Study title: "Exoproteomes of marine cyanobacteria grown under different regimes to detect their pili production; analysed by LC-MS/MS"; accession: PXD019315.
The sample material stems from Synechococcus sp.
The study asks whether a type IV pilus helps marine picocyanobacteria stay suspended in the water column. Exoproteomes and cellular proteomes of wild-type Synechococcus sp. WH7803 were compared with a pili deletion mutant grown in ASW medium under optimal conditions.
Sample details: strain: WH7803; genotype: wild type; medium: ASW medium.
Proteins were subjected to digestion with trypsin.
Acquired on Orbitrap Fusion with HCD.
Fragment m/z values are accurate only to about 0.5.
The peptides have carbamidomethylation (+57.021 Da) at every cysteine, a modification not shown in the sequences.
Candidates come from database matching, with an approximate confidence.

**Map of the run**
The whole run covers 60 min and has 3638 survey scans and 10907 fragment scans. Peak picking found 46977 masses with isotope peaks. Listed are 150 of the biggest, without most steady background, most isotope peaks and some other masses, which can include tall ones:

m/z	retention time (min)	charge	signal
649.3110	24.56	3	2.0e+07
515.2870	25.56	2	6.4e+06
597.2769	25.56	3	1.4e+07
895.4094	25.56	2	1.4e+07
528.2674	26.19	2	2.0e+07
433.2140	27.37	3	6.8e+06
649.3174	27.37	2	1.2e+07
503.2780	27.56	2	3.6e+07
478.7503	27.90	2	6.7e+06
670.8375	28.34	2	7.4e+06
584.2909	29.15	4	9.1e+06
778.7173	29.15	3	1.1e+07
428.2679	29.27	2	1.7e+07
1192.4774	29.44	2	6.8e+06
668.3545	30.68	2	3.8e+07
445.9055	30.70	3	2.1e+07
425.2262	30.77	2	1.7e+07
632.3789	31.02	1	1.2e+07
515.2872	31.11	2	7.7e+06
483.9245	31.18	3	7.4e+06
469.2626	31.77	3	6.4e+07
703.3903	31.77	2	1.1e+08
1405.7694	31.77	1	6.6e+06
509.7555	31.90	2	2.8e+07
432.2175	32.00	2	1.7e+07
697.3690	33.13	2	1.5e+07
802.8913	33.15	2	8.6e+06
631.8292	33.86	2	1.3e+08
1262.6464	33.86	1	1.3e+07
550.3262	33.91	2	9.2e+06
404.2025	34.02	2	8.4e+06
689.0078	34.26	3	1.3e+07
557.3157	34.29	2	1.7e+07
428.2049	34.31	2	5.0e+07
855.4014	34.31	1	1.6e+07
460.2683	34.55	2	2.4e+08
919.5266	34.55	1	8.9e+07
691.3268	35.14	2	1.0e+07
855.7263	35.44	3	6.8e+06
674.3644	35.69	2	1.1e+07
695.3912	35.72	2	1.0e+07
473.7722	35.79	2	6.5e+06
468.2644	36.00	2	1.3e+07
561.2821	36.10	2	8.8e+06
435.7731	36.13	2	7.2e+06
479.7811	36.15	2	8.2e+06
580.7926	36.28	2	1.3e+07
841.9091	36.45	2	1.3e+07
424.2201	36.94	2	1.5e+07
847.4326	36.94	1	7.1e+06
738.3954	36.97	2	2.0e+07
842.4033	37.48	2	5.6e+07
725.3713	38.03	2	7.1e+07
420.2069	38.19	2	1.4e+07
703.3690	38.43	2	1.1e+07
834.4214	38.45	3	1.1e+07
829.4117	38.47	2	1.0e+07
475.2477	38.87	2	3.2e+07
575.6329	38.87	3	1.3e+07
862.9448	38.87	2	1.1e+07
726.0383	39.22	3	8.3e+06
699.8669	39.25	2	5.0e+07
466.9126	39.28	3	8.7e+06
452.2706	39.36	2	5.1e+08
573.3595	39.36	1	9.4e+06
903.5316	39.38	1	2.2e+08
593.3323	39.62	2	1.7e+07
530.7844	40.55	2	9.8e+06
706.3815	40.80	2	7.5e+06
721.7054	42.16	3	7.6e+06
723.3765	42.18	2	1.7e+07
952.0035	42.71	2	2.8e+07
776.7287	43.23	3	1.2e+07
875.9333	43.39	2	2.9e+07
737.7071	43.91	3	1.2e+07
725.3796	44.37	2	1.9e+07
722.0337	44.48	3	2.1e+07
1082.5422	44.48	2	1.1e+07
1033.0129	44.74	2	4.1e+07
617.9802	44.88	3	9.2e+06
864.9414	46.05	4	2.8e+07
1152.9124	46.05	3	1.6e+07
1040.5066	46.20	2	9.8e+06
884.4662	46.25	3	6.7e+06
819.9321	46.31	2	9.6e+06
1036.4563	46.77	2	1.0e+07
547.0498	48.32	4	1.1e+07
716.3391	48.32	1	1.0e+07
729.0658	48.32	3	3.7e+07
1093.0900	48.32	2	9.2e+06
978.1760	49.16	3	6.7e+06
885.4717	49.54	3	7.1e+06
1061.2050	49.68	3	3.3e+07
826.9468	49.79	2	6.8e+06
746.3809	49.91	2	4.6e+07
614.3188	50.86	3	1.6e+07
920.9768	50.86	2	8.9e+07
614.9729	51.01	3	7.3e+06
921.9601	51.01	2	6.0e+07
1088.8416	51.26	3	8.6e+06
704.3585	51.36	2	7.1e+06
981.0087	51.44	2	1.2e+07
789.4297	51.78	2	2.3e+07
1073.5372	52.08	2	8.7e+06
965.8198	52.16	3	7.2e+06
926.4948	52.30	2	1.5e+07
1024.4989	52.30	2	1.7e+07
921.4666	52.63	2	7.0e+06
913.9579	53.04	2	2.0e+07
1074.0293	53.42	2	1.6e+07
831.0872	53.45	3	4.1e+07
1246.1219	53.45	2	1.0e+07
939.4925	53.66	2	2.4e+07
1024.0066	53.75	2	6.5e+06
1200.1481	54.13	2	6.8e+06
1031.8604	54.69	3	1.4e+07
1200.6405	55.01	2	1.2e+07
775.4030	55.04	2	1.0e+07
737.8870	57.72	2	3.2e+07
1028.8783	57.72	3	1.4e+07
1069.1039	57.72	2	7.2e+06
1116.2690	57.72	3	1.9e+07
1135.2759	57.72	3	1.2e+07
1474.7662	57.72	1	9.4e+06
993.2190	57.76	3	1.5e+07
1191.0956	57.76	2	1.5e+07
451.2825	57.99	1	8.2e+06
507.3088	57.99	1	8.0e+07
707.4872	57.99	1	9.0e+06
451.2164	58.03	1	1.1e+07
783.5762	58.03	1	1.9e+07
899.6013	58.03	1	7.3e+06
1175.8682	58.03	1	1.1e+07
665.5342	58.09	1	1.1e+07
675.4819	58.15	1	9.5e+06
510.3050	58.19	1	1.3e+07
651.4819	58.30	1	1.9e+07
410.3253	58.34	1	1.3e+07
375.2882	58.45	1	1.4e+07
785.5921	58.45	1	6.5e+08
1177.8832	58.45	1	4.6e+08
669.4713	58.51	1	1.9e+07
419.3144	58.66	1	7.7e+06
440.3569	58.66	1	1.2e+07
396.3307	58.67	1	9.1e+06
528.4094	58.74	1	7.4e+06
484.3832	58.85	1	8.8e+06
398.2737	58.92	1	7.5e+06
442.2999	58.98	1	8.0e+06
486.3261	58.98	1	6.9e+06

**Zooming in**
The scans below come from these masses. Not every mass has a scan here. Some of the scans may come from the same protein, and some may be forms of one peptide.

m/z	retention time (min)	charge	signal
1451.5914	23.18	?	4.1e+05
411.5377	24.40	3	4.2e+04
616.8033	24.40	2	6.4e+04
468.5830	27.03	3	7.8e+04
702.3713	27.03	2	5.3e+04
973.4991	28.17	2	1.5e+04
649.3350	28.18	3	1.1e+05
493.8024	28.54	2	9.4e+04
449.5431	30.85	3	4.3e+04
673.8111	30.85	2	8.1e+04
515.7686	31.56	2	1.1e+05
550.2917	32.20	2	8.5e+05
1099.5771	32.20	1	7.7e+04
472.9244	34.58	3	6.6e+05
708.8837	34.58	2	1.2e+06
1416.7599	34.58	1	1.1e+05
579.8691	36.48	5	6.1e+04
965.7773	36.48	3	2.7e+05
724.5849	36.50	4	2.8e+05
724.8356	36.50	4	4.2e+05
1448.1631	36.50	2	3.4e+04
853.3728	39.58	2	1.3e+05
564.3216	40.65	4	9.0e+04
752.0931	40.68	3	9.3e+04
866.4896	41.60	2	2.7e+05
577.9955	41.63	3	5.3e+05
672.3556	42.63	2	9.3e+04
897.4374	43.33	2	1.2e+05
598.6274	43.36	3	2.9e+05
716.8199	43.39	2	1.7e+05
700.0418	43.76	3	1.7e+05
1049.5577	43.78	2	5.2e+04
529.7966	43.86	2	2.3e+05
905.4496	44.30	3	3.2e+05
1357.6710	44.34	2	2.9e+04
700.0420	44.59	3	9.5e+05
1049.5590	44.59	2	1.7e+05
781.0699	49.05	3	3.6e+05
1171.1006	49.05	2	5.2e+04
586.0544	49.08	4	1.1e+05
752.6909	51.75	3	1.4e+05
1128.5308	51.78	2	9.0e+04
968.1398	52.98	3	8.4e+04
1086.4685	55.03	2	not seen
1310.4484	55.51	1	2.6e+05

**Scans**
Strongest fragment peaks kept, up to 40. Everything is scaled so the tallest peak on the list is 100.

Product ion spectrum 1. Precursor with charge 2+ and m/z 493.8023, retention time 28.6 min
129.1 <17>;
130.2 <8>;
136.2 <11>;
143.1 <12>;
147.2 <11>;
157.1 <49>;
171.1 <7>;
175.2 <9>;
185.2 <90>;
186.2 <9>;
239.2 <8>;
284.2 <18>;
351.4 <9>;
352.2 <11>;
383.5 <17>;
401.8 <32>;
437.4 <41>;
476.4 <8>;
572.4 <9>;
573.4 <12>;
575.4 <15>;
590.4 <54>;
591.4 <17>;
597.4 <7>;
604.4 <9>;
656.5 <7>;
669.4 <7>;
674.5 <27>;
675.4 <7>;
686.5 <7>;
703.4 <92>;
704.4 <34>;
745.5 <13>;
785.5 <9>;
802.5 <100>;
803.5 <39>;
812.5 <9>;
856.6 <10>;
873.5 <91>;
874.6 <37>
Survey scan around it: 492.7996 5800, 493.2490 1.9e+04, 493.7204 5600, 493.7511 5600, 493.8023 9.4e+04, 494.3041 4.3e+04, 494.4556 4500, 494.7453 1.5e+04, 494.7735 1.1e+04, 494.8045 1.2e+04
Likeliest peptide: IAVITRGEK
Confidence: 0.90
Peaks accounted for: [(129.1, "y1-H2O"), (147.2, "y1"), (157.1, "a2"), (185.2, "b2"), (284.2, "b3"), (352.2, "y6++"), (401.8, "y7++"), (437.4, "y8++"), (572.4, "y5-H2O"), (573.4, "y5-NH3"), (590.4, "y5"), (591.4, "y5 iso1"), (686.5, "y6-NH3"), (703.4, "y6"), (704.4, "y6 iso1"), (785.5, "y7-NH3"), (802.5, "y7"), (803.5, "y7 iso1"), (812.5, "a8"), (873.5, "y8"), (874.6, "y8 iso1")]

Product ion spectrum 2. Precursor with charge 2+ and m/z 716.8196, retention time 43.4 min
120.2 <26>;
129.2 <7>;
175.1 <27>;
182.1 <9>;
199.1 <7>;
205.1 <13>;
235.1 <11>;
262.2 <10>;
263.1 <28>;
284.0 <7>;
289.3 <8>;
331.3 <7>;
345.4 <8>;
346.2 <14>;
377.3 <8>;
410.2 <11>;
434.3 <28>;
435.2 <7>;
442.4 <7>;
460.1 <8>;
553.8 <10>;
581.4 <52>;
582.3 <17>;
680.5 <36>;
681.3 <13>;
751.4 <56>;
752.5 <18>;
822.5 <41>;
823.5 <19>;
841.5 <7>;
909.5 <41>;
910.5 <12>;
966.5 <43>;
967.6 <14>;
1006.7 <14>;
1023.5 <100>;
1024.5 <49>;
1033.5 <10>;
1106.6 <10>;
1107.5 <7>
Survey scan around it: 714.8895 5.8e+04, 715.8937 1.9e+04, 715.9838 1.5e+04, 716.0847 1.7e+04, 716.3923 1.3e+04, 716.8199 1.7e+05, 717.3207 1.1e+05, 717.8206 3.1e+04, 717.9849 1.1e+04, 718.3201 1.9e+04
Likeliest peptide: FDM(+15.99)GGSAAVFGAMR
Confidence: 0.99
Peaks accounted for: [(175.1, "y1"), (235.1, "a2"), (263.1, "b2"), (289.3, "y2-NH3"), (377.3, "y3"), (410.2, "b3"), (434.3, "y4"), (435.2, "y4 iso1"), (581.4, "y5"), (582.3, "y5 iso1"), (680.5, "y6"), (681.3, "y6 iso1"), (751.4, "y7"), (752.5, "y7 iso1"), (822.5, "y8"), (823.5, "y8 iso1"), (909.5, "y9"), (910.5, "y9 iso1"), (966.5, "y10"), (967.6, "y10 iso1"), (1023.5, "y11"), (1024.5, "y11 iso1")]

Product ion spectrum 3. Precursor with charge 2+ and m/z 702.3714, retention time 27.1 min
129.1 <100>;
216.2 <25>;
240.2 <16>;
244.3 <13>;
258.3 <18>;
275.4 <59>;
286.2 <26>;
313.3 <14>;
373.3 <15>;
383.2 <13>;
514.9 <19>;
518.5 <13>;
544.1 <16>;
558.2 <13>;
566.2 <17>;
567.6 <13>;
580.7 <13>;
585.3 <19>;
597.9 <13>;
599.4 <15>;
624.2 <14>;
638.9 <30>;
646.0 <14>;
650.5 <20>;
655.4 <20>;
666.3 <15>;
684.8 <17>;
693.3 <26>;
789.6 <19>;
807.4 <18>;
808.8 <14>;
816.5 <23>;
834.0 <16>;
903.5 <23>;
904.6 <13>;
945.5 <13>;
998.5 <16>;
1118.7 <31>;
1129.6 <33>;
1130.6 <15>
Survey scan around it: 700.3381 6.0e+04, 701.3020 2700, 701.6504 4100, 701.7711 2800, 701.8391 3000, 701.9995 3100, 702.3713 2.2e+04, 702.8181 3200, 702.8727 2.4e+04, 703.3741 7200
Likeliest peptide: EGVSKDEAEALKK
Confidence: 0.95
Peaks accounted for: [(129.1, "y1-H2O"), (258.3, "a3 or y2-NH3"), (275.4, "y2"), (286.2, "b3"), (373.3, "b4"), (599.4, "b6-NH3"), (693.3, "p-H2O++"), (816.5, "b8"), (903.5, "y8"), (904.6, "y8 iso1"), (945.5, "b9"), (998.5, "b10-H2O"), (1118.7, "y10"), (1129.6, "b11"), (1130.6, "b11 iso1")]

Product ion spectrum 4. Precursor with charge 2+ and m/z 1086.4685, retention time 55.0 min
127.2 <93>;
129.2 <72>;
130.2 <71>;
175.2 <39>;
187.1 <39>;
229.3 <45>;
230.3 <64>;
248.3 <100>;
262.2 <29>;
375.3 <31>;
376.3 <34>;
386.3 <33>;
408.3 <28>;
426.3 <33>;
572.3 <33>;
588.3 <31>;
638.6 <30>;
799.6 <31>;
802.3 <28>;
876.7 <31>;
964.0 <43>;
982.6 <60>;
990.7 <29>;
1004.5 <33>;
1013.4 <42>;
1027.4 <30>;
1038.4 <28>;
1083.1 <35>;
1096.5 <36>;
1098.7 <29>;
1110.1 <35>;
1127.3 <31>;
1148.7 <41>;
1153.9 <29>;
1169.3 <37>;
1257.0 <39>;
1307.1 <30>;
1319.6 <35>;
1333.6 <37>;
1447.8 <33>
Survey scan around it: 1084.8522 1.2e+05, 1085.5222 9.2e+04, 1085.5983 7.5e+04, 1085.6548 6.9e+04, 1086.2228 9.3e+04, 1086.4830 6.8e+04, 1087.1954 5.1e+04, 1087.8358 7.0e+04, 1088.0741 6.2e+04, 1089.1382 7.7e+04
Likeliest peptide: unidentified

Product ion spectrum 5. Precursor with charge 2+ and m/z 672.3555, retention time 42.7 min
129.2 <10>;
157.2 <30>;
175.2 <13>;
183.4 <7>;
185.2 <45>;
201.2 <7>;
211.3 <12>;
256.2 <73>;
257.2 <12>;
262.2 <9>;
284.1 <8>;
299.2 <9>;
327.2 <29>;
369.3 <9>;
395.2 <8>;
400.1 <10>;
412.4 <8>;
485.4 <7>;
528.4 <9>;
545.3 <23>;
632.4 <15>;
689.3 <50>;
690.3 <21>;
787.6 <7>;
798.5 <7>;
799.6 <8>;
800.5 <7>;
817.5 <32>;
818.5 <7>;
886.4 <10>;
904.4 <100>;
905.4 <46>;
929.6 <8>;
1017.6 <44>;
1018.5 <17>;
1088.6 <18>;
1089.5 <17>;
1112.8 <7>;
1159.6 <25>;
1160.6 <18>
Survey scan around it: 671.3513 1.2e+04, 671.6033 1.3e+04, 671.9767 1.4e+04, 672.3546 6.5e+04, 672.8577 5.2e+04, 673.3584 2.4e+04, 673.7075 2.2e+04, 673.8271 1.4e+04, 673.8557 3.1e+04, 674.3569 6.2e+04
Likeliest peptide: ALAALSQGSPWSR
Confidence: 0.99
Peaks accounted for: [(157.2, "a2 or y1-H2O"), (175.2, "y1"), (185.2, "b2"), (256.2, "b3"), (262.2, "y2"), (299.2, "a4"), (327.2, "b4"), (412.4, "a5"), (545.3, "y4"), (632.4, "y5"), (689.3, "y6"), (690.3, "y6 iso1"), (799.6, "b9"), (817.5, "y7"), (818.5, "y7 iso1"), (886.4, "y8-H2O"), (904.4, "y8"), (905.4, "y8 iso1"), (1017.6, "y9"), (1018.5, "y9 iso1"), (1088.6, "y10"), (1159.6, "y11"), (1160.6, "y11 iso1")]

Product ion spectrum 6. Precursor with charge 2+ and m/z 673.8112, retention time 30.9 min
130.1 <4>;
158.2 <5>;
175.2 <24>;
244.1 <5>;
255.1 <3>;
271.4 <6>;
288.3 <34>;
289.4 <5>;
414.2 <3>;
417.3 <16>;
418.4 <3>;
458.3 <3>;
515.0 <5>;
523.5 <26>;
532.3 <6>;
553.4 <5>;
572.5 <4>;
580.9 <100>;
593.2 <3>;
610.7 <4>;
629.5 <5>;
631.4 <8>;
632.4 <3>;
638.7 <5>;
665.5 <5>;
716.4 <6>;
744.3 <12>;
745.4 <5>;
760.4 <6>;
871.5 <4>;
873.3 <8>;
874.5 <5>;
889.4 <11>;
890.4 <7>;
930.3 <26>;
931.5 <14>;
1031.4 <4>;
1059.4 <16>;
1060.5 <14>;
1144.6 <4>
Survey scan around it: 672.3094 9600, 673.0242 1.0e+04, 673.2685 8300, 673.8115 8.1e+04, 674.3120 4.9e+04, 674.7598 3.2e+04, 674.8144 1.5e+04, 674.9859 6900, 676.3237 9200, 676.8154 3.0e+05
Likeliest peptide: ADDREEVDELR
Confidence: 0.99
Peaks accounted for: [(158.2, "y1-NH3"), (175.2, "y1"), (288.3, "y2"), (417.3, "y3"), (418.4, "y3 iso1"), (458.3, "b4"), (523.5, "y8++"), (532.3, "y4"), (580.9, "y9++"), (631.4, "y5"), (632.4, "y5 iso1"), (716.4, "b6"), (760.4, "y6"), (871.5, "y7-H2O"), (889.4, "y7"), (890.4, "y7 iso1"), (930.3, "b8"), (931.5, "b8 iso1"), (1031.4, "a9"), (1059.4, "b9"), (1060.5, "b9 iso1"), (1144.6, "a10")]

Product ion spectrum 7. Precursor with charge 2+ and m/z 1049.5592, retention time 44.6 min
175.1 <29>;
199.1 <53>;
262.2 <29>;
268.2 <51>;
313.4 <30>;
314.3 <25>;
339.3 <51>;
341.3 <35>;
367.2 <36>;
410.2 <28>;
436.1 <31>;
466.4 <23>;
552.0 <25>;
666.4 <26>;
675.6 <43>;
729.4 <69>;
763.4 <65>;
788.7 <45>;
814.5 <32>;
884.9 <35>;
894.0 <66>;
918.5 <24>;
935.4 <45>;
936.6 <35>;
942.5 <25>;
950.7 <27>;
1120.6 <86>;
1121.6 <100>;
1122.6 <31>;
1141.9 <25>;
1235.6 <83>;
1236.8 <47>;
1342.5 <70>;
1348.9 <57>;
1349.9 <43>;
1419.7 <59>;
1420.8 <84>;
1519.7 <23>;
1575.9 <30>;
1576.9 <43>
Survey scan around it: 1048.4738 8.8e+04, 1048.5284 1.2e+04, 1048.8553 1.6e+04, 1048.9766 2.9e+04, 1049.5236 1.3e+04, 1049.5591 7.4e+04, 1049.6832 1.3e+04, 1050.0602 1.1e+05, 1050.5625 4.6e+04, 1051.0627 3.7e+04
Likeliest peptide: VVNPLGVALDGKGDLGTTESR
Confidence: 0.99
Peaks accounted for: [(175.1, "y1"), (199.1, "b2"), (262.2, "y2"), (313.4, "b3"), (410.2, "b4"), (552.0, "y11-H2O++"), (763.4, "y7"), (788.7, "y16++"), (918.5, "y9-NH3"), (935.4, "y9"), (950.7, "y19++"), (1120.6, "y11"), (1235.6, "y12"), (1236.8, "y12 iso1"), (1419.7, "y14"), (1575.9, "y16")]

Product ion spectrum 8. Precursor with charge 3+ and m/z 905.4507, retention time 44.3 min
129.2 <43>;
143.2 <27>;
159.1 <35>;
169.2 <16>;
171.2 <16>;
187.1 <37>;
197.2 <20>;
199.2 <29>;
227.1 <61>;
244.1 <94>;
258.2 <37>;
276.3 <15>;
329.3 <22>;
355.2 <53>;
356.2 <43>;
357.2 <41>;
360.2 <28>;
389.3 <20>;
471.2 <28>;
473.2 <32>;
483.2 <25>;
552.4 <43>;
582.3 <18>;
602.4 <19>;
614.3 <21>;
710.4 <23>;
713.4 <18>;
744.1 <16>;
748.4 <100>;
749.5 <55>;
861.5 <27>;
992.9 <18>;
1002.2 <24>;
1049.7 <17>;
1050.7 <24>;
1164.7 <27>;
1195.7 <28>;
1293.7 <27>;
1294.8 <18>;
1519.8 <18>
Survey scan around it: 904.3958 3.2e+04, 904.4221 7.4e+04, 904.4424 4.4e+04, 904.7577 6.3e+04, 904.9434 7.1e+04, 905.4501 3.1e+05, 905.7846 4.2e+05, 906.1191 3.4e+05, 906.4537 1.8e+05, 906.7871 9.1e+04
Likeliest peptide: DAGIEQVKPEQPEEDSTLPVYLEK
Confidence: 0.99
Peaks accounted for: [(129.2, "y1-H2O"), (159.1, "a2"), (169.2, "b2-H2O"), (187.1, "b2"), (244.1, "b3"), (258.2, "y2-H2O"), (276.3, "y2"), (389.3, "y3"), (552.4, "y4"), (614.3, "b6"), (713.4, "b7"), (744.1, "y19+++"), (748.4, "y6"), (749.5, "y6 iso1"), (861.5, "y7"), (1049.7, "y9"), (1164.7, "y10"), (1195.7, "b11"), (1293.7, "y11"), (1294.8, "y11 iso1"), (1519.8, "y13")]

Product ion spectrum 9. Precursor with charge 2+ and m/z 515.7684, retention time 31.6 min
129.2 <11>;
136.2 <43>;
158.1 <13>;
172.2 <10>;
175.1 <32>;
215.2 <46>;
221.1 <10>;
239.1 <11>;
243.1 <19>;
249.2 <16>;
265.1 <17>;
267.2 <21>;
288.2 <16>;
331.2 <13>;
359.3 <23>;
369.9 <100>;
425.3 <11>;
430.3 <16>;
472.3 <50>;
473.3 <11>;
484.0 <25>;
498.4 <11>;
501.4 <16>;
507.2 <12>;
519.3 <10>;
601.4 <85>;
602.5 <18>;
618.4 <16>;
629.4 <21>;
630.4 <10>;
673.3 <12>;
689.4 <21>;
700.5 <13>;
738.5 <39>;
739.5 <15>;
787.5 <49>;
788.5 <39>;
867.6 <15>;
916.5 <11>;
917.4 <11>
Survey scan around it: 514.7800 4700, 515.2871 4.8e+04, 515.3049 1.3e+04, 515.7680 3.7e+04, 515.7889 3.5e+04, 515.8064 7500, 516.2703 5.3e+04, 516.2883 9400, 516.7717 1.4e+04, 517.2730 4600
Likeliest peptide: YEHELALR
Confidence: 0.98
Peaks accounted for: [(158.1, "y1-NH3"), (175.1, "y1"), (265.1, "a2"), (288.2, "y2"), (359.3, "y3"), (369.9, "y6++"), (430.3, "b3"), (472.3, "y4"), (473.3, "y4 iso1"), (601.4, "y5"), (602.5, "y5 iso1"), (738.5, "y6"), (739.5, "y6 iso1"), (867.6, "y7")]

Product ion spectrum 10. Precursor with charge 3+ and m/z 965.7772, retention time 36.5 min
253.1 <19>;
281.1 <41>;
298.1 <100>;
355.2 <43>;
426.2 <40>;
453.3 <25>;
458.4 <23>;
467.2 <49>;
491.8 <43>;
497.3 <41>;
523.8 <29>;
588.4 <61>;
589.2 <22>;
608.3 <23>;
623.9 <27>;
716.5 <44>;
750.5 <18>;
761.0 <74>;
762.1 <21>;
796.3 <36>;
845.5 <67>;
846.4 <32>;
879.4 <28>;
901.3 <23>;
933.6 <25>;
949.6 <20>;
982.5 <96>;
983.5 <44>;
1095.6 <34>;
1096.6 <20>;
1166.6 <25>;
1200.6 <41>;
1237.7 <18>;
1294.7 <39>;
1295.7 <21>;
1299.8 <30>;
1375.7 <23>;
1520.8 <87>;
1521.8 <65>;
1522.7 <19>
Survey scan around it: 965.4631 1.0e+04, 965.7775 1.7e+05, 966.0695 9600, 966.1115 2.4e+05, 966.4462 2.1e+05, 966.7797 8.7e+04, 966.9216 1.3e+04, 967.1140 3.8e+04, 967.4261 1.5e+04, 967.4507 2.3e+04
Likeliest peptide: CHGAAPDSHLEAEPEGAALHEQGLGWR
Confidence: 0.99
Peaks accounted for: [(298.1, "b2"), (355.2, "b3"), (426.2, "b4"), (458.4, "b9-H2O++"), (467.2, "b9++"), (491.8, "y8++ or b14+++"), (497.3, "b5"), (523.8, "b10++"), (588.4, "y5"), (589.2, "y5 iso1"), (623.9, "b12++"), (716.5, "y6"), (761.0, "y14++"), (796.3, "b8"), (845.5, "y7"), (846.4, "y7 iso1"), (901.3, "b18++"), (933.6, "b9"), (982.5, "y8"), (983.5, "y8 iso1"), (1095.6, "y9"), (1096.6, "y9 iso1"), (1166.6, "y10"), (1237.7, "y11"), (1294.7, "y12"), (1295.7, "y12 iso1"), (1299.8, "y25++"), (1375.7, "b13"), (1520.8, "y14"), (1521.8, "y14 iso1")]

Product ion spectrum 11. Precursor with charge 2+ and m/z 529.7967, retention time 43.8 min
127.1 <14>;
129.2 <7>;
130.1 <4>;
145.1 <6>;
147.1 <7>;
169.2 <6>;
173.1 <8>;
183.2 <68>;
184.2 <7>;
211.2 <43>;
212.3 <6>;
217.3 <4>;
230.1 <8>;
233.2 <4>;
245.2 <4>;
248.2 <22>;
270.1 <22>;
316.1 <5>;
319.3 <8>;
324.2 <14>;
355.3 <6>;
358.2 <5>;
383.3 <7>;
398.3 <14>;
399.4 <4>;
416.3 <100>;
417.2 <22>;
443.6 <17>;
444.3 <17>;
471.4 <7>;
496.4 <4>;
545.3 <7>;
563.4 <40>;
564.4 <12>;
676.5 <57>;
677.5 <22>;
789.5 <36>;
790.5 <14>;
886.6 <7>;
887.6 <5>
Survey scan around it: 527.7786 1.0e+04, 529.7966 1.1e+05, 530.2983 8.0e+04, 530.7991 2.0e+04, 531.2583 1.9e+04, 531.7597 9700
Likeliest peptide: GDPLLFPATK
Confidence: 0.99
Peaks accounted for: [(129.2, "y1-H2O"), (145.1, "a2"), (147.1, "y1"), (173.1, "b2"), (230.1, "y2-H2O"), (248.2, "y2"), (270.1, "b3"), (319.3, "y3"), (355.3, "a4"), (383.3, "b4"), (398.3, "y4-H2O"), (399.4, "y4-H2O iso1"), (416.3, "y4"), (417.2, "y4 iso1"), (444.3, "y8++"), (496.4, "b5"), (545.3, "y5-H2O"), (563.4, "y5"), (564.4, "y5 iso1"), (676.5, "y6"), (677.5, "y6 iso1"), (789.5, "y7"), (790.5, "y7 iso1"), (886.6, "y8"), (887.6, "y8 iso1")]

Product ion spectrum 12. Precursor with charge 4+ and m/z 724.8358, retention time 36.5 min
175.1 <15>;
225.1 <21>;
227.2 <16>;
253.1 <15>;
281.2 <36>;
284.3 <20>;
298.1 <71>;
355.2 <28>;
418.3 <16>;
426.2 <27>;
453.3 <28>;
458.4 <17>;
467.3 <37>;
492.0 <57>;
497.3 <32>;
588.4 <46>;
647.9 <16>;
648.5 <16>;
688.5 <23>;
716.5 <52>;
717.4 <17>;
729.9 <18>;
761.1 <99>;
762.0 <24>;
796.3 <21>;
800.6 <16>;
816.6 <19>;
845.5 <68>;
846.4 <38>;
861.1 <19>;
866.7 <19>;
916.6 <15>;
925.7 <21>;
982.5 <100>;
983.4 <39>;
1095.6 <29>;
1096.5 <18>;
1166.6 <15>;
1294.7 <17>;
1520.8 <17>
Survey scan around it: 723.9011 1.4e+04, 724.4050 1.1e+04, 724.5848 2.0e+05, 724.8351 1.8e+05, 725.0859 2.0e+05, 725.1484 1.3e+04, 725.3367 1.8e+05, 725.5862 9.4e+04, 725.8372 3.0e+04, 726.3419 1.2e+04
Likeliest peptide: CHGAAPDSHLEAEPEGAALHEQGLGWR selected as M+1
Confidence: 0.99
Peaks accounted for: [(175.1, "y1"), (298.1, "b2"), (355.2, "b3"), (418.3, "y3"), (426.2, "b4"), (458.4, "b9-H2O++"), (467.3, "b9++"), (492.0, "y8++ or b14+++"), (497.3, "b5"), (588.4, "y5"), (647.9, "y12++"), (688.5, "b13++"), (716.5, "y6"), (717.4, "y6 iso1"), (729.9, "y20+++"), (761.1, "y14++"), (796.3, "b8"), (800.6, "y22+++"), (816.6, "y15-H2O++"), (845.5, "y7"), (846.4, "y7 iso1"), (861.1, "y16++"), (916.6, "y17-H2O++"), (925.7, "y17++"), (982.5, "y8"), (983.4, "y8 iso1"), (1095.6, "y9"), (1096.5, "y9 iso1"), (1166.6, "y10"), (1294.7, "y12"), (1520.8, "y14")]

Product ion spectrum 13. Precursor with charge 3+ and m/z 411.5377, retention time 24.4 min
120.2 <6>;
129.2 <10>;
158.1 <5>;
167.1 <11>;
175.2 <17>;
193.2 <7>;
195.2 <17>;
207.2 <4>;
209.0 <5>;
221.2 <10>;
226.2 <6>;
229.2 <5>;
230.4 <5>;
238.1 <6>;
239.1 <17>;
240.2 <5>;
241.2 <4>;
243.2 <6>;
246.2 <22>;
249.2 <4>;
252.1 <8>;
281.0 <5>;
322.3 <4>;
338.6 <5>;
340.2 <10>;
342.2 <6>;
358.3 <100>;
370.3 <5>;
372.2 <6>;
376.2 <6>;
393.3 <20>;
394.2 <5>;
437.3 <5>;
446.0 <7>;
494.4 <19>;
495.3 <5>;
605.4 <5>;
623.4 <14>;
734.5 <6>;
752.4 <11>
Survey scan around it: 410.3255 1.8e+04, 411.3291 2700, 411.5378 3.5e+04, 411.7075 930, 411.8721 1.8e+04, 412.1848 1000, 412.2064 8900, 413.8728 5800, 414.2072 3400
Likeliest peptide: THNKEETFAR
Confidence: 0.99
Peaks accounted for: [(158.1, "y1-NH3"), (175.2, "y1"), (221.2, "b2-H2O"), (229.2, "y2-NH3"), (239.1, "b2"), (246.2, "y2"), (370.3, "b6++"), (376.2, "y3-NH3"), (393.3, "y3"), (394.2, "y3 iso1"), (494.4, "y4"), (495.3, "y4 iso1"), (605.4, "y5-H2O"), (623.4, "y5"), (752.4, "y6")]

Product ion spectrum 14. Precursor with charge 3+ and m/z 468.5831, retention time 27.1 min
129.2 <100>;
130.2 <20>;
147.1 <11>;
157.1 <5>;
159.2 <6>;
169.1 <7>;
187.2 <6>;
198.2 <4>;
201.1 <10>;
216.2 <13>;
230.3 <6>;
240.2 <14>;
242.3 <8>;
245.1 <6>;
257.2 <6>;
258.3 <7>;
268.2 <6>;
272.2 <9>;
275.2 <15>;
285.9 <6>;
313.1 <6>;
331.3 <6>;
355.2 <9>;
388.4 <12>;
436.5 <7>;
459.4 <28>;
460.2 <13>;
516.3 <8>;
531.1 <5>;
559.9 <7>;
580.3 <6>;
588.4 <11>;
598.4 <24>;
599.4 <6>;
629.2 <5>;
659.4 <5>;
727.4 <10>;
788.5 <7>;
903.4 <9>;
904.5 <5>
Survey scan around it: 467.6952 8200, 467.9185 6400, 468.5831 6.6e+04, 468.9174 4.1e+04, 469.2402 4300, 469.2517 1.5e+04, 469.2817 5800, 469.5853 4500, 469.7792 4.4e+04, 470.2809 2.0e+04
Likeliest peptide: EGVSKDEAEALKK
Confidence: 0.99
Peaks accounted for: [(129.2, "y1-H2O"), (147.1, "y1"), (159.2, "a2"), (169.1, "b2-H2O"), (187.2, "b2"), (230.3, "y4++"), (257.2, "y2-H2O"), (268.2, "b3-H2O"), (275.2, "y2"), (355.2, "b4-H2O"), (388.4, "y3"), (459.4, "y4"), (516.3, "y9++"), (559.9, "y10++"), (588.4, "y5"), (659.4, "y6"), (727.4, "b7-H2O"), (788.5, "y7"), (903.4, "y8"), (904.5, "y8 iso1")]

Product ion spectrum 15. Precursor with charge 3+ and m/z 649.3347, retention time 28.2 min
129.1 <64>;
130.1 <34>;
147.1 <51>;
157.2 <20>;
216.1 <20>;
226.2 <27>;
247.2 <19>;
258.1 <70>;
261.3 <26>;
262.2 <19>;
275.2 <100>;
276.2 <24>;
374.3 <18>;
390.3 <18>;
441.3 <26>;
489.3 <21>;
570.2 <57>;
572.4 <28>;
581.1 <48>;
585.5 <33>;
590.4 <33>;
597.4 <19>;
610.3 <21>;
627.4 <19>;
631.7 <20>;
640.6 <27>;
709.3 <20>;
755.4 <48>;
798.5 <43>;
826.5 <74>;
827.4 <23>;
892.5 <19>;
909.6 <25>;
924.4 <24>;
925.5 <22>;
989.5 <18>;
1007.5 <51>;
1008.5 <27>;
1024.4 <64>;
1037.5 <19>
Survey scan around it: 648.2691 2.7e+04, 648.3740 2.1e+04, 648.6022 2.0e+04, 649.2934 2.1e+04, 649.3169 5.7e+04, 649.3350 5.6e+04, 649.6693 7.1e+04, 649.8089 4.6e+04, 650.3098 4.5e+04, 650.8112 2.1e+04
Likeliest peptide: RGQVEGQAIDDGTSKVSAK
Confidence: 0.99
Peaks accounted for: [(129.1, "a1 or y1-H2O"), (147.1, "y1"), (374.3, "y11+++"), (441.3, "b4"), (570.2, "b5"), (585.5, "b11++"), (597.4, "y18+++"), (610.3, "b6-NH3"), (627.4, "b6"), (755.4, "b7"), (826.5, "b8"), (827.4, "b8 iso1"), (892.5, "y9"), (989.5, "y10-H2O"), (1007.5, "y10"), (1008.5, "y10 iso1"), (1037.5, "b10-NH3")]

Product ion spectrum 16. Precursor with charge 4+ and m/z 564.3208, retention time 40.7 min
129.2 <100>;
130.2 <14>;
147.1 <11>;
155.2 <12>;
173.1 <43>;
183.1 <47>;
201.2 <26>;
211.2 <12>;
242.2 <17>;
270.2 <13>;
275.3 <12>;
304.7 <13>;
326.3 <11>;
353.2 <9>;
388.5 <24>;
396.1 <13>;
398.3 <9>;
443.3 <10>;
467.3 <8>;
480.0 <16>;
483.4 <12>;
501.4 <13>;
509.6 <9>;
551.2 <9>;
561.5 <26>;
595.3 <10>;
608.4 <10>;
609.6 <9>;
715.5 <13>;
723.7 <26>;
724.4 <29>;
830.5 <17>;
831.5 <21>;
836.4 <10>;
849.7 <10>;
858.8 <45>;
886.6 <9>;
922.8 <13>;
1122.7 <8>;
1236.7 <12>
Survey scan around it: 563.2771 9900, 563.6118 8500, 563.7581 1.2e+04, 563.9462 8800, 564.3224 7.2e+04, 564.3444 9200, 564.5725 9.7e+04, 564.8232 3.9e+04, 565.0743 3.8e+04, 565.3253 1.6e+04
Likeliest peptide: LSPIKPGDPIDYKDVDLLKK
Confidence: 0.99
Peaks accounted for: [(129.2, "y1-H2O"), (147.1, "y1"), (173.1, "a2"), (183.1, "b2-H2O"), (201.2, "b2"), (270.2, "a3 or b5++"), (275.3, "y2"), (480.0, "y8++"), (483.4, "y4-H2O"), (501.4, "y4"), (561.5, "y9++"), (608.4, "a6"), (715.5, "y6"), (830.5, "y7"), (858.8, "y15++"), (922.8, "y16++"), (1236.7, "y10")]

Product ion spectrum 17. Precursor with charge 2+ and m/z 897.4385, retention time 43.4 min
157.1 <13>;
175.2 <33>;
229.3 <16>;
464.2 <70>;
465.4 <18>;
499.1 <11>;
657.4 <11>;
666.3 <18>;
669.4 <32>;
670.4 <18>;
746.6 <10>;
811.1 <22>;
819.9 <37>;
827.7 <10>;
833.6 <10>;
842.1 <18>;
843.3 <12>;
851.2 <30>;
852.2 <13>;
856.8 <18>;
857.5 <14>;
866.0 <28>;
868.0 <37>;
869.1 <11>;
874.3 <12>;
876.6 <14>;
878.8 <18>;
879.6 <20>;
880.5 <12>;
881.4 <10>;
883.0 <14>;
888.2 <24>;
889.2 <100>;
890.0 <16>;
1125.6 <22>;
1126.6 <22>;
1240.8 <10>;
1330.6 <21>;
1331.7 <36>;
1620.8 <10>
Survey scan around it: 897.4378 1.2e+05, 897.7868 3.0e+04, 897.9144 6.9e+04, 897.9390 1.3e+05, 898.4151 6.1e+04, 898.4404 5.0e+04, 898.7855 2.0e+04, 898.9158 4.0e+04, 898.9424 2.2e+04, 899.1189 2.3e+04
Likeliest peptide: RFHLDQEAFADAFAR
Confidence: 0.90
Peaks accounted for: [(157.1, "y1-H2O"), (175.2, "y1"), (464.2, "y4"), (465.4, "y4 iso1"), (669.4, "b5"), (670.4, "b5 iso1"), (888.2, "p-H2O++"), (1125.6, "y10"), (1126.6, "b9-H2O"), (1330.6, "b11"), (1620.8, "y14-NH3")]

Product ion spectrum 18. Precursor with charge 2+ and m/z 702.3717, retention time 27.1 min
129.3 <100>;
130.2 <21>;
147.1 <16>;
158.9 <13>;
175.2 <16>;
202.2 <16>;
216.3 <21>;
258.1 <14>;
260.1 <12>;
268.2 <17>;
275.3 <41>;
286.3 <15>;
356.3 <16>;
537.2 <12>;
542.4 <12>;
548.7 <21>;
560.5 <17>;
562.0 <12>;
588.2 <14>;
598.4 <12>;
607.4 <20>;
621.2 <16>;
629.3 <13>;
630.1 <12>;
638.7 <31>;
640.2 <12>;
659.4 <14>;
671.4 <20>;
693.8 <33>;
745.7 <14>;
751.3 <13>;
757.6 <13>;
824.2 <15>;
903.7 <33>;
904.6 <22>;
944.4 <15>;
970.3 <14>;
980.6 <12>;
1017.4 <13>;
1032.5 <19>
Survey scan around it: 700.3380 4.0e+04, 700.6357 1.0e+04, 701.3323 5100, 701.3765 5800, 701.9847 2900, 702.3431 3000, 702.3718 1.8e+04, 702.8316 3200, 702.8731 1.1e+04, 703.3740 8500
Same precursor as scan 3 and at about the same time. Shared peaks include scan 3's b3, y2 and y8.
Likeliest peptide: EGVSKDEAEALKK
Confidence: 0.99
Peaks accounted for: [(129.3, "y1-H2O"), (147.1, "y1"), (268.2, "b3-H2O"), (275.3, "y2"), (286.3, "b3"), (598.4, "b6-H2O"), (659.4, "y6"), (693.8, "p-H2O++"), (903.7, "y8"), (904.6, "y8 iso1")]

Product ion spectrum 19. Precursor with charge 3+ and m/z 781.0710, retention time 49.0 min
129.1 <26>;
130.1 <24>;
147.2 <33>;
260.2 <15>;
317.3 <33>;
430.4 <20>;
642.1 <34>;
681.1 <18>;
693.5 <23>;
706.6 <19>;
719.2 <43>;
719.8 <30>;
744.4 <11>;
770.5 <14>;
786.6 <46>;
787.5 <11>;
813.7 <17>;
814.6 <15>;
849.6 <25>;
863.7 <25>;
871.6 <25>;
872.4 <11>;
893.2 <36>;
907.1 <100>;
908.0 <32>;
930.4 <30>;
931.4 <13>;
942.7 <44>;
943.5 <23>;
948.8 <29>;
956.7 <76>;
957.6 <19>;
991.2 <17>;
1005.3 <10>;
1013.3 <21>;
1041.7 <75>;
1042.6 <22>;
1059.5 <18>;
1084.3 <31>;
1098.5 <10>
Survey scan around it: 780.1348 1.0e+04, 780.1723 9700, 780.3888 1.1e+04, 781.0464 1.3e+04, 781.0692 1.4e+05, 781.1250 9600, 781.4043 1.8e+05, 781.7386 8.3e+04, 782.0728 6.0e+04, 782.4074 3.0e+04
Likeliest peptide: ADDREEVDELRAGDLGAVLGLK
Confidence: 0.99
Peaks accounted for: [(129.1, "y1-H2O"), (147.2, "y1"), (260.2, "y2"), (317.3, "y3"), (430.4, "y4"), (642.1, "y13++"), (681.1, "y19+++"), (706.6, "y14++"), (719.2, "y20+++"), (770.5, "y8"), (786.6, "b14++"), (813.7, "y16++"), (871.6, "b16++"), (907.1, "b17++"), (930.4, "b8"), (931.4, "b8 iso1"), (942.7, "y10 or y18++"), (956.7, "b18++"), (1013.3, "b19++"), (1041.7, "b20++"), (1059.5, "b9"), (1098.5, "b21++")]

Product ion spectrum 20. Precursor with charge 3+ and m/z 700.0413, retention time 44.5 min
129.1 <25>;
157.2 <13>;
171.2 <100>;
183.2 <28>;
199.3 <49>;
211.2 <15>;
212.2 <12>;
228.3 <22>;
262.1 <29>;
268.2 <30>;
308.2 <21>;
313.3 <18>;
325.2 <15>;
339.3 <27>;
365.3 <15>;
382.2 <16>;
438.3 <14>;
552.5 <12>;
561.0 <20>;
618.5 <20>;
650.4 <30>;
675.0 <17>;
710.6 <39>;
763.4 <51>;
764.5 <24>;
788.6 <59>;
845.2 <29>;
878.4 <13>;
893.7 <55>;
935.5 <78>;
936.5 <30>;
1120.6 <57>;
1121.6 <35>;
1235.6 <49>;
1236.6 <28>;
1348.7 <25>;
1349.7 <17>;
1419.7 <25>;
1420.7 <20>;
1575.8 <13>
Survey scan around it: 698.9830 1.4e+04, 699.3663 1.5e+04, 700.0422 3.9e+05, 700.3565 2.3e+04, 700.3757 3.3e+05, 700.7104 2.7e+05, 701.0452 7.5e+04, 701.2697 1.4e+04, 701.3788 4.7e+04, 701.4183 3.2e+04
Same neutral mass as scan 7, at another charge and at about the same time. Recurring here: scan 7's y2, y7, y9, y11, y12, y14, y16 and y16++.
Likeliest peptide: VVNPLGVALDGKGDLGTTESR
Confidence: 0.99
Peaks accounted for: [(157.2, "y1-H2O or b3++"), (171.2, "a2"), (199.3, "b2"), (262.1, "y2"), (313.3, "b3"), (382.2, "a4 or y7++"), (561.0, "y11++"), (618.5, "y12++"), (650.4, "y6"), (675.0, "y13++"), (710.6, "y14++"), (763.4, "y7"), (764.5, "y7 iso1"), (788.6, "y16++"), (845.2, "y17++"), (878.4, "y8"), (893.7, "y18++"), (935.5, "y9"), (936.5, "y9 iso1"), (1120.6, "y11"), (1121.6, "y11 iso1"), (1235.6, "y12"), (1236.6, "y12 iso1"), (1348.7, "y13"), (1349.7, "y13 iso1"), (1419.7, "y14"), (1420.7, "y14 iso1"), (1575.8, "y16")]

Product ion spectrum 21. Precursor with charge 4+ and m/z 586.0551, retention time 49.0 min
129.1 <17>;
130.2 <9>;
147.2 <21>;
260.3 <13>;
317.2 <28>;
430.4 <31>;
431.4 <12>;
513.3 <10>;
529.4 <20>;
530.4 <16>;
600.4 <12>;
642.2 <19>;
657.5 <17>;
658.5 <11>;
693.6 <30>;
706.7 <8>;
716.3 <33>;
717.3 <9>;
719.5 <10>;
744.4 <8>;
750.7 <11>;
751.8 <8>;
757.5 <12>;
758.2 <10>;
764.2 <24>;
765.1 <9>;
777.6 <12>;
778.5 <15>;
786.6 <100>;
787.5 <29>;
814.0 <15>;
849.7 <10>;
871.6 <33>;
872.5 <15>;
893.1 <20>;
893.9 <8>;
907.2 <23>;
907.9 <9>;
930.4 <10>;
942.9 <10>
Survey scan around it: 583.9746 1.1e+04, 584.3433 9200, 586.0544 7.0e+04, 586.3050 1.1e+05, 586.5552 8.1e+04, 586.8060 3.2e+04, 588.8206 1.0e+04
Same neutral mass as scan 19, in a different charge state and at about the same time. Shared peaks include that scan's b16++, b17++, y1, y2, y3, y4, y13++ and y14++.
Likeliest peptide: ADDREEVDELRAGDLGAVLGLK
Confidence: 0.99
Peaks accounted for: [(129.1, "y1-H2O"), (147.2, "y1"), (260.3, "y2"), (317.2, "y3"), (430.4, "y4"), (431.4, "y4 iso1"), (529.4, "y5"), (600.4, "y6"), (642.2, "y13++"), (657.5, "y7"), (706.7, "y14++"), (716.3, "b6"), (717.3, "b6 iso1"), (757.5, "y21+++"), (764.2, "y15++"), (777.6, "b14-H2O++"), (786.6, "b14++"), (871.6, "b16++"), (907.2, "b17++"), (930.4, "b8"), (942.9, "y18++")]

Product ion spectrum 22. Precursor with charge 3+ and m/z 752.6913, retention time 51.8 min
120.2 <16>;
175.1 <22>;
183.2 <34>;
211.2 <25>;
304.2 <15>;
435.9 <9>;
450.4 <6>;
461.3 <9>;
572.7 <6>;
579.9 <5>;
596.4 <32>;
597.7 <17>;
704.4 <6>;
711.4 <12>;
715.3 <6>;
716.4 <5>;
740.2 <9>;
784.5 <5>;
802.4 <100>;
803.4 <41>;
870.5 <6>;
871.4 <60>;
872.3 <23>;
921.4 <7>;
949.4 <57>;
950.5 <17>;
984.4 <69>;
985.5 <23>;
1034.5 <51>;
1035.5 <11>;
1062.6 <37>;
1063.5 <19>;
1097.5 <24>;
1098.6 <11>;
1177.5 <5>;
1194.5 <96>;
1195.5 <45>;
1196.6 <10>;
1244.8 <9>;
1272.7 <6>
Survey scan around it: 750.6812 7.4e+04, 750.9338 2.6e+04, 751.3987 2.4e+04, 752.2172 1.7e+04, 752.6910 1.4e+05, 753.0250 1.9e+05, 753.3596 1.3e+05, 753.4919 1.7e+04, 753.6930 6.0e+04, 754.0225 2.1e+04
Likeliest peptide: SSGREGIDFLPLICDYEER
Confidence: 0.99
Peaks accounted for: [(120.2, "immonium F"), (175.1, "y1 or b2"), (304.2, "y2"), (596.4, "y4"), (597.7, "y9++"), (711.4, "y5"), (784.5, "b8-H2O"), (802.4, "b8"), (803.4, "b8 iso1"), (870.5, "y14++"), (871.4, "y6"), (872.3, "y6 iso1"), (949.4, "b9"), (950.5, "b9 iso1"), (984.4, "y7"), (985.5, "y7 iso1"), (1062.6, "b10"), (1063.5, "b10 iso1"), (1097.5, "y8"), (1098.6, "y8 iso1"), (1177.5, "y9-NH3"), (1194.5, "y9"), (1195.5, "y9 iso1"), (1272.7, "b12")]

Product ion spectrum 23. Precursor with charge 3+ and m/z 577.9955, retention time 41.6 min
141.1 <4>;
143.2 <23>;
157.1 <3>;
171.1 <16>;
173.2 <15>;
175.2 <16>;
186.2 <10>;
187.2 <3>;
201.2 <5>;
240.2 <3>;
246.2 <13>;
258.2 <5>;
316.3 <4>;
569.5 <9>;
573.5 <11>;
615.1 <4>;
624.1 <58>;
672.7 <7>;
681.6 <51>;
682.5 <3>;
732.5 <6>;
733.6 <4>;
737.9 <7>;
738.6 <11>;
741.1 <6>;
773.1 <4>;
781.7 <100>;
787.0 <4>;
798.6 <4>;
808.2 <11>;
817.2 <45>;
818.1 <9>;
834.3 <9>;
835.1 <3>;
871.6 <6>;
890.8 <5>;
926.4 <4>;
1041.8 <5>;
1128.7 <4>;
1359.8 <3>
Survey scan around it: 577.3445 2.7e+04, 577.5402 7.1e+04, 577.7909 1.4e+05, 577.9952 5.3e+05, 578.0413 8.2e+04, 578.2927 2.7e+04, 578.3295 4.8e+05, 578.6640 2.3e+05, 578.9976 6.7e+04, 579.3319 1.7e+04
Likeliest peptide: VASIDTSGIRYPVVVR
Confidence: 0.99
Peaks accounted for: [(143.2, "a2"), (171.1, "b2"), (175.2, "y1"), (186.2, "b4++"), (240.2, "b3-H2O"), (258.2, "b3"), (569.5, "y5"), (573.5, "y10++ or b11-H2O++"), (615.1, "y11-H2O++"), (624.1, "y11++"), (681.6, "y12++"), (732.5, "y6"), (737.9, "y13++"), (781.7, "y14++"), (808.2, "y15-H2O++"), (817.2, "y15++"), (871.6, "y7-NH3"), (1041.8, "y9-NH3"), (1128.7, "y10-NH3"), (1359.8, "b13")]

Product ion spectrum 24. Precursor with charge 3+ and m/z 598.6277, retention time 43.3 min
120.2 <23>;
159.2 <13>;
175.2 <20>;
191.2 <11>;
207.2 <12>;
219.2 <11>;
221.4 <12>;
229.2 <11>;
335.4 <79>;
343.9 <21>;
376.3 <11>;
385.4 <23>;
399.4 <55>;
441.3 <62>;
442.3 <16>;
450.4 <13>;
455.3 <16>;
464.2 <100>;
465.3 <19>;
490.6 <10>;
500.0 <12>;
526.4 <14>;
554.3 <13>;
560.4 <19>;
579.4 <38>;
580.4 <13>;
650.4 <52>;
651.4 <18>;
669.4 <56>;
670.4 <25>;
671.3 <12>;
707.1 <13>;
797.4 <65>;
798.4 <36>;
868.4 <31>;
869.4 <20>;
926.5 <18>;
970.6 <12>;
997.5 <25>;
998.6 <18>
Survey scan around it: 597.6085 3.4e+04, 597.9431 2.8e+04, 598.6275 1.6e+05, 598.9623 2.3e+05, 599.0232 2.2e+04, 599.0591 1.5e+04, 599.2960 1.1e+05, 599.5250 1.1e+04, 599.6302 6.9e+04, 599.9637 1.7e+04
Likeliest peptide: RFHLDQEAFADAFAR
Confidence: 0.99
Peaks accounted for: [(120.2, "immonium F"), (175.2, "y1"), (221.4, "b3++"), (229.2, "y2-NH3"), (335.4, "b5++"), (399.4, "y7++ or b6++"), (441.3, "b3"), (442.3, "b3 iso1"), (464.2, "y4 or b7++"), (554.3, "b4"), (579.4, "y5"), (580.4, "y5 iso1"), (650.4, "y6"), (669.4, "b5"), (670.4, "b5 iso1"), (797.4, "y7 or b6"), (868.4, "y8"), (869.4, "y8 iso1"), (926.5, "b7"), (997.5, "y9 or b8")]

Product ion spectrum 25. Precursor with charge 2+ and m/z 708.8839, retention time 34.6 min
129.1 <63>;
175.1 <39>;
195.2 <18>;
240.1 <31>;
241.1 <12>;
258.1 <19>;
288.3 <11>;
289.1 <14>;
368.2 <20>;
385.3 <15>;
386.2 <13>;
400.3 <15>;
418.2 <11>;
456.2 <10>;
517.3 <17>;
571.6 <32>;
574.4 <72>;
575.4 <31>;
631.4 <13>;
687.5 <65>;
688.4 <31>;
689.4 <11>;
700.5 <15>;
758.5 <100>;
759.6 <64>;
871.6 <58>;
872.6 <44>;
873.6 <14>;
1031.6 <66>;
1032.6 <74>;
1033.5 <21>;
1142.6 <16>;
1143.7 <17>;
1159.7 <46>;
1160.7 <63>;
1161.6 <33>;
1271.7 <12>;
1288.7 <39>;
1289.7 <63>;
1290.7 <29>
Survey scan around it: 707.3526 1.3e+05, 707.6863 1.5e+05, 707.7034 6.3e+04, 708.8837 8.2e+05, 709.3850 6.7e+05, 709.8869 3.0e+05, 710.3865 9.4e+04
Likeliest peptide: KEQCLALGTQLR
Confidence: 0.99
Peaks accounted for: [(175.1, "y1"), (240.1, "b2-H2O"), (258.1, "b2"), (288.3, "y2"), (368.2, "b3-H2O"), (386.2, "b3"), (517.3, "y4"), (574.4, "y5"), (575.4, "y5 iso1"), (631.4, "a5"), (687.5, "y6"), (688.4, "y6 iso1"), (758.5, "y7"), (759.6, "y7 iso1"), (871.6, "y8"), (1031.6, "y9"), (1142.6, "y10-NH3"), (1159.7, "y10"), (1271.7, "y11-NH3"), (1288.7, "y11")]

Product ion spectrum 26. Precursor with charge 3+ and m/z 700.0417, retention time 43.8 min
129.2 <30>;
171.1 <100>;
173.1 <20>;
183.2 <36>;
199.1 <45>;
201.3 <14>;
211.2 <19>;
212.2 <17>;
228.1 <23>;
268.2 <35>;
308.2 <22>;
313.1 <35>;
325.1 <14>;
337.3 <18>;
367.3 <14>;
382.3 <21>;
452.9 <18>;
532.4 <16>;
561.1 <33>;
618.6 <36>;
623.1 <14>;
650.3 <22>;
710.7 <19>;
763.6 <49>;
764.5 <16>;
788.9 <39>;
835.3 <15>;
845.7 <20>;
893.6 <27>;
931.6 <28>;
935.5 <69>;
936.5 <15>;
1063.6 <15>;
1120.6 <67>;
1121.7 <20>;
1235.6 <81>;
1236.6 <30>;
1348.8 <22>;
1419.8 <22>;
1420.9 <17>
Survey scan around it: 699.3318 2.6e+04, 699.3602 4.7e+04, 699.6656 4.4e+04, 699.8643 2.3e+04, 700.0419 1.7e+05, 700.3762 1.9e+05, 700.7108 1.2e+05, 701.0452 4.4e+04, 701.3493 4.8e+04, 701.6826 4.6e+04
The same neutral mass as scan 7, in a different charge state. The peaks in common include scan 7's b2, b3, y7, y9, y11, y12, y14 and y16++.
Likeliest peptide: VVNPLGVALDGKGDLGTTESR
Confidence: 0.99
Peaks accounted for: [(171.1, "a2"), (199.1, "b2"), (313.1, "b3"), (382.3, "a4 or y7++"), (532.4, "y10++"), (561.1, "y11++"), (618.6, "y12++"), (650.3, "y6"), (710.7, "y14++"), (763.6, "y7"), (764.5, "y7 iso1"), (788.9, "y16++"), (893.6, "y18++"), (935.5, "y9"), (936.5, "y9 iso1"), (1063.6, "y10"), (1120.6, "y11"), (1121.7, "y11 iso1"), (1235.6, "y12"), (1236.6, "y12 iso1"), (1348.8, "y13"), (1419.8, "y14"), (1420.9, "y14 iso1")]

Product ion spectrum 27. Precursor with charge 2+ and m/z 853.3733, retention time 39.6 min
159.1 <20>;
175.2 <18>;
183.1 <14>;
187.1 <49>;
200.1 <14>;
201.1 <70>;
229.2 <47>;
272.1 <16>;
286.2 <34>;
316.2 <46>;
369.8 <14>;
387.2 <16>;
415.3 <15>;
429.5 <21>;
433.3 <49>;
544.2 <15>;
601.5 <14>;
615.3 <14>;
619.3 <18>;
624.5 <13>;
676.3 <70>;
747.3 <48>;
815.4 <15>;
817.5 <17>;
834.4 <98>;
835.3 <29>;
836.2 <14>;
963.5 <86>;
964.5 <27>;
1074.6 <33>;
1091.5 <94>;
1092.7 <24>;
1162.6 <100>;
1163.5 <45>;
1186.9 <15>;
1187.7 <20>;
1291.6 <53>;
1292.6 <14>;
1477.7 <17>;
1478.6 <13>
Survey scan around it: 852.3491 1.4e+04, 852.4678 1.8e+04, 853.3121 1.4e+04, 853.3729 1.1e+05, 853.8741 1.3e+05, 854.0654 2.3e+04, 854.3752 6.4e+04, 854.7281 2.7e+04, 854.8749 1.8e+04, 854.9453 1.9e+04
Likeliest peptide: DLGEEAQESAGWGSNR
Confidence: 0.99
Peaks accounted for: [(159.1, "immonium W"), (175.2, "y1"), (201.1, "a2"), (229.2, "b2"), (272.1, "y2-NH3"), (286.2, "b3"), (387.2, "a4"), (415.3, "b4 or y4-H2O"), (433.3, "y4"), (544.2, "b5"), (615.3, "b6"), (619.3, "y5"), (676.3, "y6"), (747.3, "y7"), (834.4, "y8"), (835.3, "y8 iso1"), (963.5, "y9"), (964.5, "y9 iso1"), (1091.5, "y10"), (1092.7, "y10 iso1"), (1162.6, "y11"), (1163.5, "y11 iso1"), (1291.6, "y12"), (1292.6, "y12 iso1"), (1477.7, "y14"), (1478.6, "y14 iso1")]

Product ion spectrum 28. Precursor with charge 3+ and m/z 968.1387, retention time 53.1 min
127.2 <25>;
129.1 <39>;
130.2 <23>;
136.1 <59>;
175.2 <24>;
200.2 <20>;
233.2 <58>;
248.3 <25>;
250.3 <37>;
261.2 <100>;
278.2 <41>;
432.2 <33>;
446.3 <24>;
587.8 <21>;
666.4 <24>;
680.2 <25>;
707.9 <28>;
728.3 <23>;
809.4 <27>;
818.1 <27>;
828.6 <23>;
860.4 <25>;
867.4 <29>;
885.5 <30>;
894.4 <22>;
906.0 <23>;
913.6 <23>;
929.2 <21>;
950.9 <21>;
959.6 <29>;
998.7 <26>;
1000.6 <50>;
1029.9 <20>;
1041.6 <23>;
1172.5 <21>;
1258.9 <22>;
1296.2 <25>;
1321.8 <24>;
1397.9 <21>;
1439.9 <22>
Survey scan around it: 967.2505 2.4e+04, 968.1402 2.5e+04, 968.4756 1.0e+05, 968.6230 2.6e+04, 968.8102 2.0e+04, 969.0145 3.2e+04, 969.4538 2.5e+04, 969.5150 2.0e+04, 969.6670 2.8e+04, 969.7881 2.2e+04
Likeliest peptide: unassigned

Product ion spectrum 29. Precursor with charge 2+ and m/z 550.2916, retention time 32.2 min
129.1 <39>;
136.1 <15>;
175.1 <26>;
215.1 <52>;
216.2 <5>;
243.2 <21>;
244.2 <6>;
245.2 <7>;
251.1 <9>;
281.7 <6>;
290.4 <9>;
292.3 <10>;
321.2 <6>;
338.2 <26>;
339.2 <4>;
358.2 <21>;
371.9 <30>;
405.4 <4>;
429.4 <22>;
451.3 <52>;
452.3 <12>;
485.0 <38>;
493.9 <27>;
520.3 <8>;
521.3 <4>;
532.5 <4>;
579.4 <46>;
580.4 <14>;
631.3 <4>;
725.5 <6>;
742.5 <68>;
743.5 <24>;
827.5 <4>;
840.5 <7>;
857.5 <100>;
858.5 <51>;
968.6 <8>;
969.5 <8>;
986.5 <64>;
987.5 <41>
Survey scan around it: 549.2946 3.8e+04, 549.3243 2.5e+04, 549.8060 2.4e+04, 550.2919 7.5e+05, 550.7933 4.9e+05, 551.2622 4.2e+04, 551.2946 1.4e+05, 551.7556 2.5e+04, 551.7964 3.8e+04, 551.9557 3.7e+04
Likeliest peptide: IEDYKIYR
Confidence: 0.99
Peaks accounted for: [(136.1, "immonium Y"), (175.1, "y1"), (215.1, "a2"), (243.2, "b2"), (290.4, "y4++"), (321.2, "y2-NH3"), (338.2, "y2"), (358.2, "b3"), (371.9, "y5++"), (429.4, "y6++"), (451.3, "y3"), (452.3, "y3 iso1"), (485.0, "y7-H2O++"), (493.9, "y7++"), (521.3, "b4"), (579.4, "y4"), (580.4, "y4 iso1"), (631.3, "b5-H2O"), (725.5, "y5-NH3"), (742.5, "y5"), (743.5, "y5 iso1"), (840.5, "y6-NH3"), (857.5, "y6"), (858.5, "y6 iso1"), (968.6, "y7-H2O"), (986.5, "y7"), (987.5, "y7 iso1")]

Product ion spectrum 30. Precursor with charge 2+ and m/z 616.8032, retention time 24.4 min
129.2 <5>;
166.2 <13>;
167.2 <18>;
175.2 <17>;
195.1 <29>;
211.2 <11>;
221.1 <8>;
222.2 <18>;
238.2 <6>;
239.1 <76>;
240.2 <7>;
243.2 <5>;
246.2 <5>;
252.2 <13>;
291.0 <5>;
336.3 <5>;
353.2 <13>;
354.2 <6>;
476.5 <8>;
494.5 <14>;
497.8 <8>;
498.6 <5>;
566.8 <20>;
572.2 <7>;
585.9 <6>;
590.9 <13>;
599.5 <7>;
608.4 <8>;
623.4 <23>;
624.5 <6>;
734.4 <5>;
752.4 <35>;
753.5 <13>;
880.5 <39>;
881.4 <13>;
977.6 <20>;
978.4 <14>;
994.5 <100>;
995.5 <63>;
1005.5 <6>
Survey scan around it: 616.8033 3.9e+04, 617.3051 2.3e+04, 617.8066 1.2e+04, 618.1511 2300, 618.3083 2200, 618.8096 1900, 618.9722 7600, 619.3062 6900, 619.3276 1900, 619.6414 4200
Same neutral mass as scan 13, at another charge and at about the same time. Shared peaks include that scan's b2, y1, y2, y5 and y6.
Likeliest peptide: THNKEETFAR
Confidence: 0.99
Peaks accounted for: [(175.2, "y1"), (211.2, "a2"), (221.1, "b2-H2O"), (222.2, "b2-NH3"), (239.1, "b2"), (246.2, "y2"), (336.3, "b3-NH3"), (353.2, "b3"), (494.5, "b8++ or y4"), (497.8, "y8++"), (623.4, "y5"), (624.5, "y5 iso1"), (734.4, "y6-H2O"), (752.4, "y6"), (753.5, "y6 iso1"), (880.5, "y7"), (881.4, "y7 iso1"), (977.6, "y8-NH3"), (978.4, "y8-NH3 iso1"), (994.5, "y8"), (995.5, "y8 iso1")]

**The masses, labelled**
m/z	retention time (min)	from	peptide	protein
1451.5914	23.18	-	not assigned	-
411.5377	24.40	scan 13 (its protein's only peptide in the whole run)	THNKEETFAR	sir (rests on one peptide)
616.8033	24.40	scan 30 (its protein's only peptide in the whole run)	THNKEETFAR	sir (rests on one peptide)
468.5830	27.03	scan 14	EGVSKDEAEALKK	-
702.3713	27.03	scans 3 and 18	EGVSKDEAEALKK	-
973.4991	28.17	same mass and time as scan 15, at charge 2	RGQVEGQAIDDGTSKVSAK	-
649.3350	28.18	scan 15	RGQVEGQAIDDGTSKVSAK	-
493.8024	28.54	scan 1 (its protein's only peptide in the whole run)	IAVITRGEK	rplA (rests on one peptide)
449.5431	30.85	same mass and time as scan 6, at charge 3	ADDREEVDELR	fusA
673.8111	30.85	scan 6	ADDREEVDELR	fusA
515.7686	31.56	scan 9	YEHELALR	KRT16 of Homo sapiens (or a close relative), a contaminant
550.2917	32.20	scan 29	IEDYKIYR	Photosystem I reaction center subunit II (A0A2P7EI91)
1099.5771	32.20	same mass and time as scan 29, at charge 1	IEDYKIYR	Photosystem I reaction center subunit II (A0A2P7EI91)
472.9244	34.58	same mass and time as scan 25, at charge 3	KEQCLALGTQLR	Photosystem I reaction center subunit II (A0A2P7EI91)
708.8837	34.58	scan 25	KEQCLALGTQLR	Photosystem I reaction center subunit II (A0A2P7EI91)
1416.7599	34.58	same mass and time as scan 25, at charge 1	KEQCLALGTQLR	Photosystem I reaction center subunit II (A0A2P7EI91)
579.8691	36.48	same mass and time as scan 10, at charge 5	CHGAAPDSHLEAEPEGAALHEQGLGWR	-
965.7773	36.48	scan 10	CHGAAPDSHLEAEPEGAALHEQGLGWR	-
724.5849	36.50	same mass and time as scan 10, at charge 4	CHGAAPDSHLEAEPEGAALHEQGLGWR	-
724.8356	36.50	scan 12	CHGAAPDSHLEAEPEGAALHEQGLGWR selected as M+1	-
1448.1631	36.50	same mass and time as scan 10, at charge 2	CHGAAPDSHLEAEPEGAALHEQGLGWR	-
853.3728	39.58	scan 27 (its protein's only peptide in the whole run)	DLGEEAQESAGWGSNR	Phycobiliprotein ApcE (A0A2P7EGA1) (rests on one peptide)
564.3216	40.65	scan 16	LSPIKPGDPIDYKDVDLLKK	-
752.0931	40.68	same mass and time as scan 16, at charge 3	LSPIKPGDPIDYKDVDLLKK	-
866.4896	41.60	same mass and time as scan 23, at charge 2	VASIDTSGIRYPVVVR	-
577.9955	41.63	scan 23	VASIDTSGIRYPVVVR	-
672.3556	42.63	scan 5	ALAALSQGSPWSR	-
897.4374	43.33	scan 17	RFHLDQEAFADAFAR	-
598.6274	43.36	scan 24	RFHLDQEAFADAFAR	-
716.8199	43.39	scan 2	FDM(+15.99)GGSAAVFGAMR	-
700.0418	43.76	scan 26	VVNPLGVALDGKGDLGTTESR	-
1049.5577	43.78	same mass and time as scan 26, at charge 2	VVNPLGVALDGKGDLGTTESR	-
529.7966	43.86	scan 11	GDPLLFPATK	-
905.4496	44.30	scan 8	DAGIEQVKPEQPEEDSTLPVYLEK	-
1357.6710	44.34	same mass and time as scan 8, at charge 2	DAGIEQVKPEQPEEDSTLPVYLEK	-
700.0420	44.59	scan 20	VVNPLGVALDGKGDLGTTESR	-
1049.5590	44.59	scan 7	VVNPLGVALDGKGDLGTTESR	-
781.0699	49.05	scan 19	ADDREEVDELRAGDLGAVLGLK	fusA
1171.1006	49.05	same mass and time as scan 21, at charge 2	ADDREEVDELRAGDLGAVLGLK	fusA
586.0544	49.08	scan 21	ADDREEVDELRAGDLGAVLGLK	fusA
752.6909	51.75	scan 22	SSGREGIDFLPLICDYEER	-
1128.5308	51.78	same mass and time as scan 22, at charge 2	SSGREGIDFLPLICDYEER	-
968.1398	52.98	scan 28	not assigned	-
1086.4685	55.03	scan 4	not assigned	-
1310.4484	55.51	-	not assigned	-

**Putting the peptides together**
- Scans 6, 19 and 21: 2 peptides of Elongation factor G (fusA, A0A2P7EI17, Synechococcus lacustris). These scans cover residues 357-378 of its 691 residues.
- Scans 25 and 29: 2 peptides of Photosystem I reaction center subunit II (C7K08_00550, A0A2P7EI91, Synechococcus lacustris). These scans cover residues 65-76 and 83-90 of its 144 residues.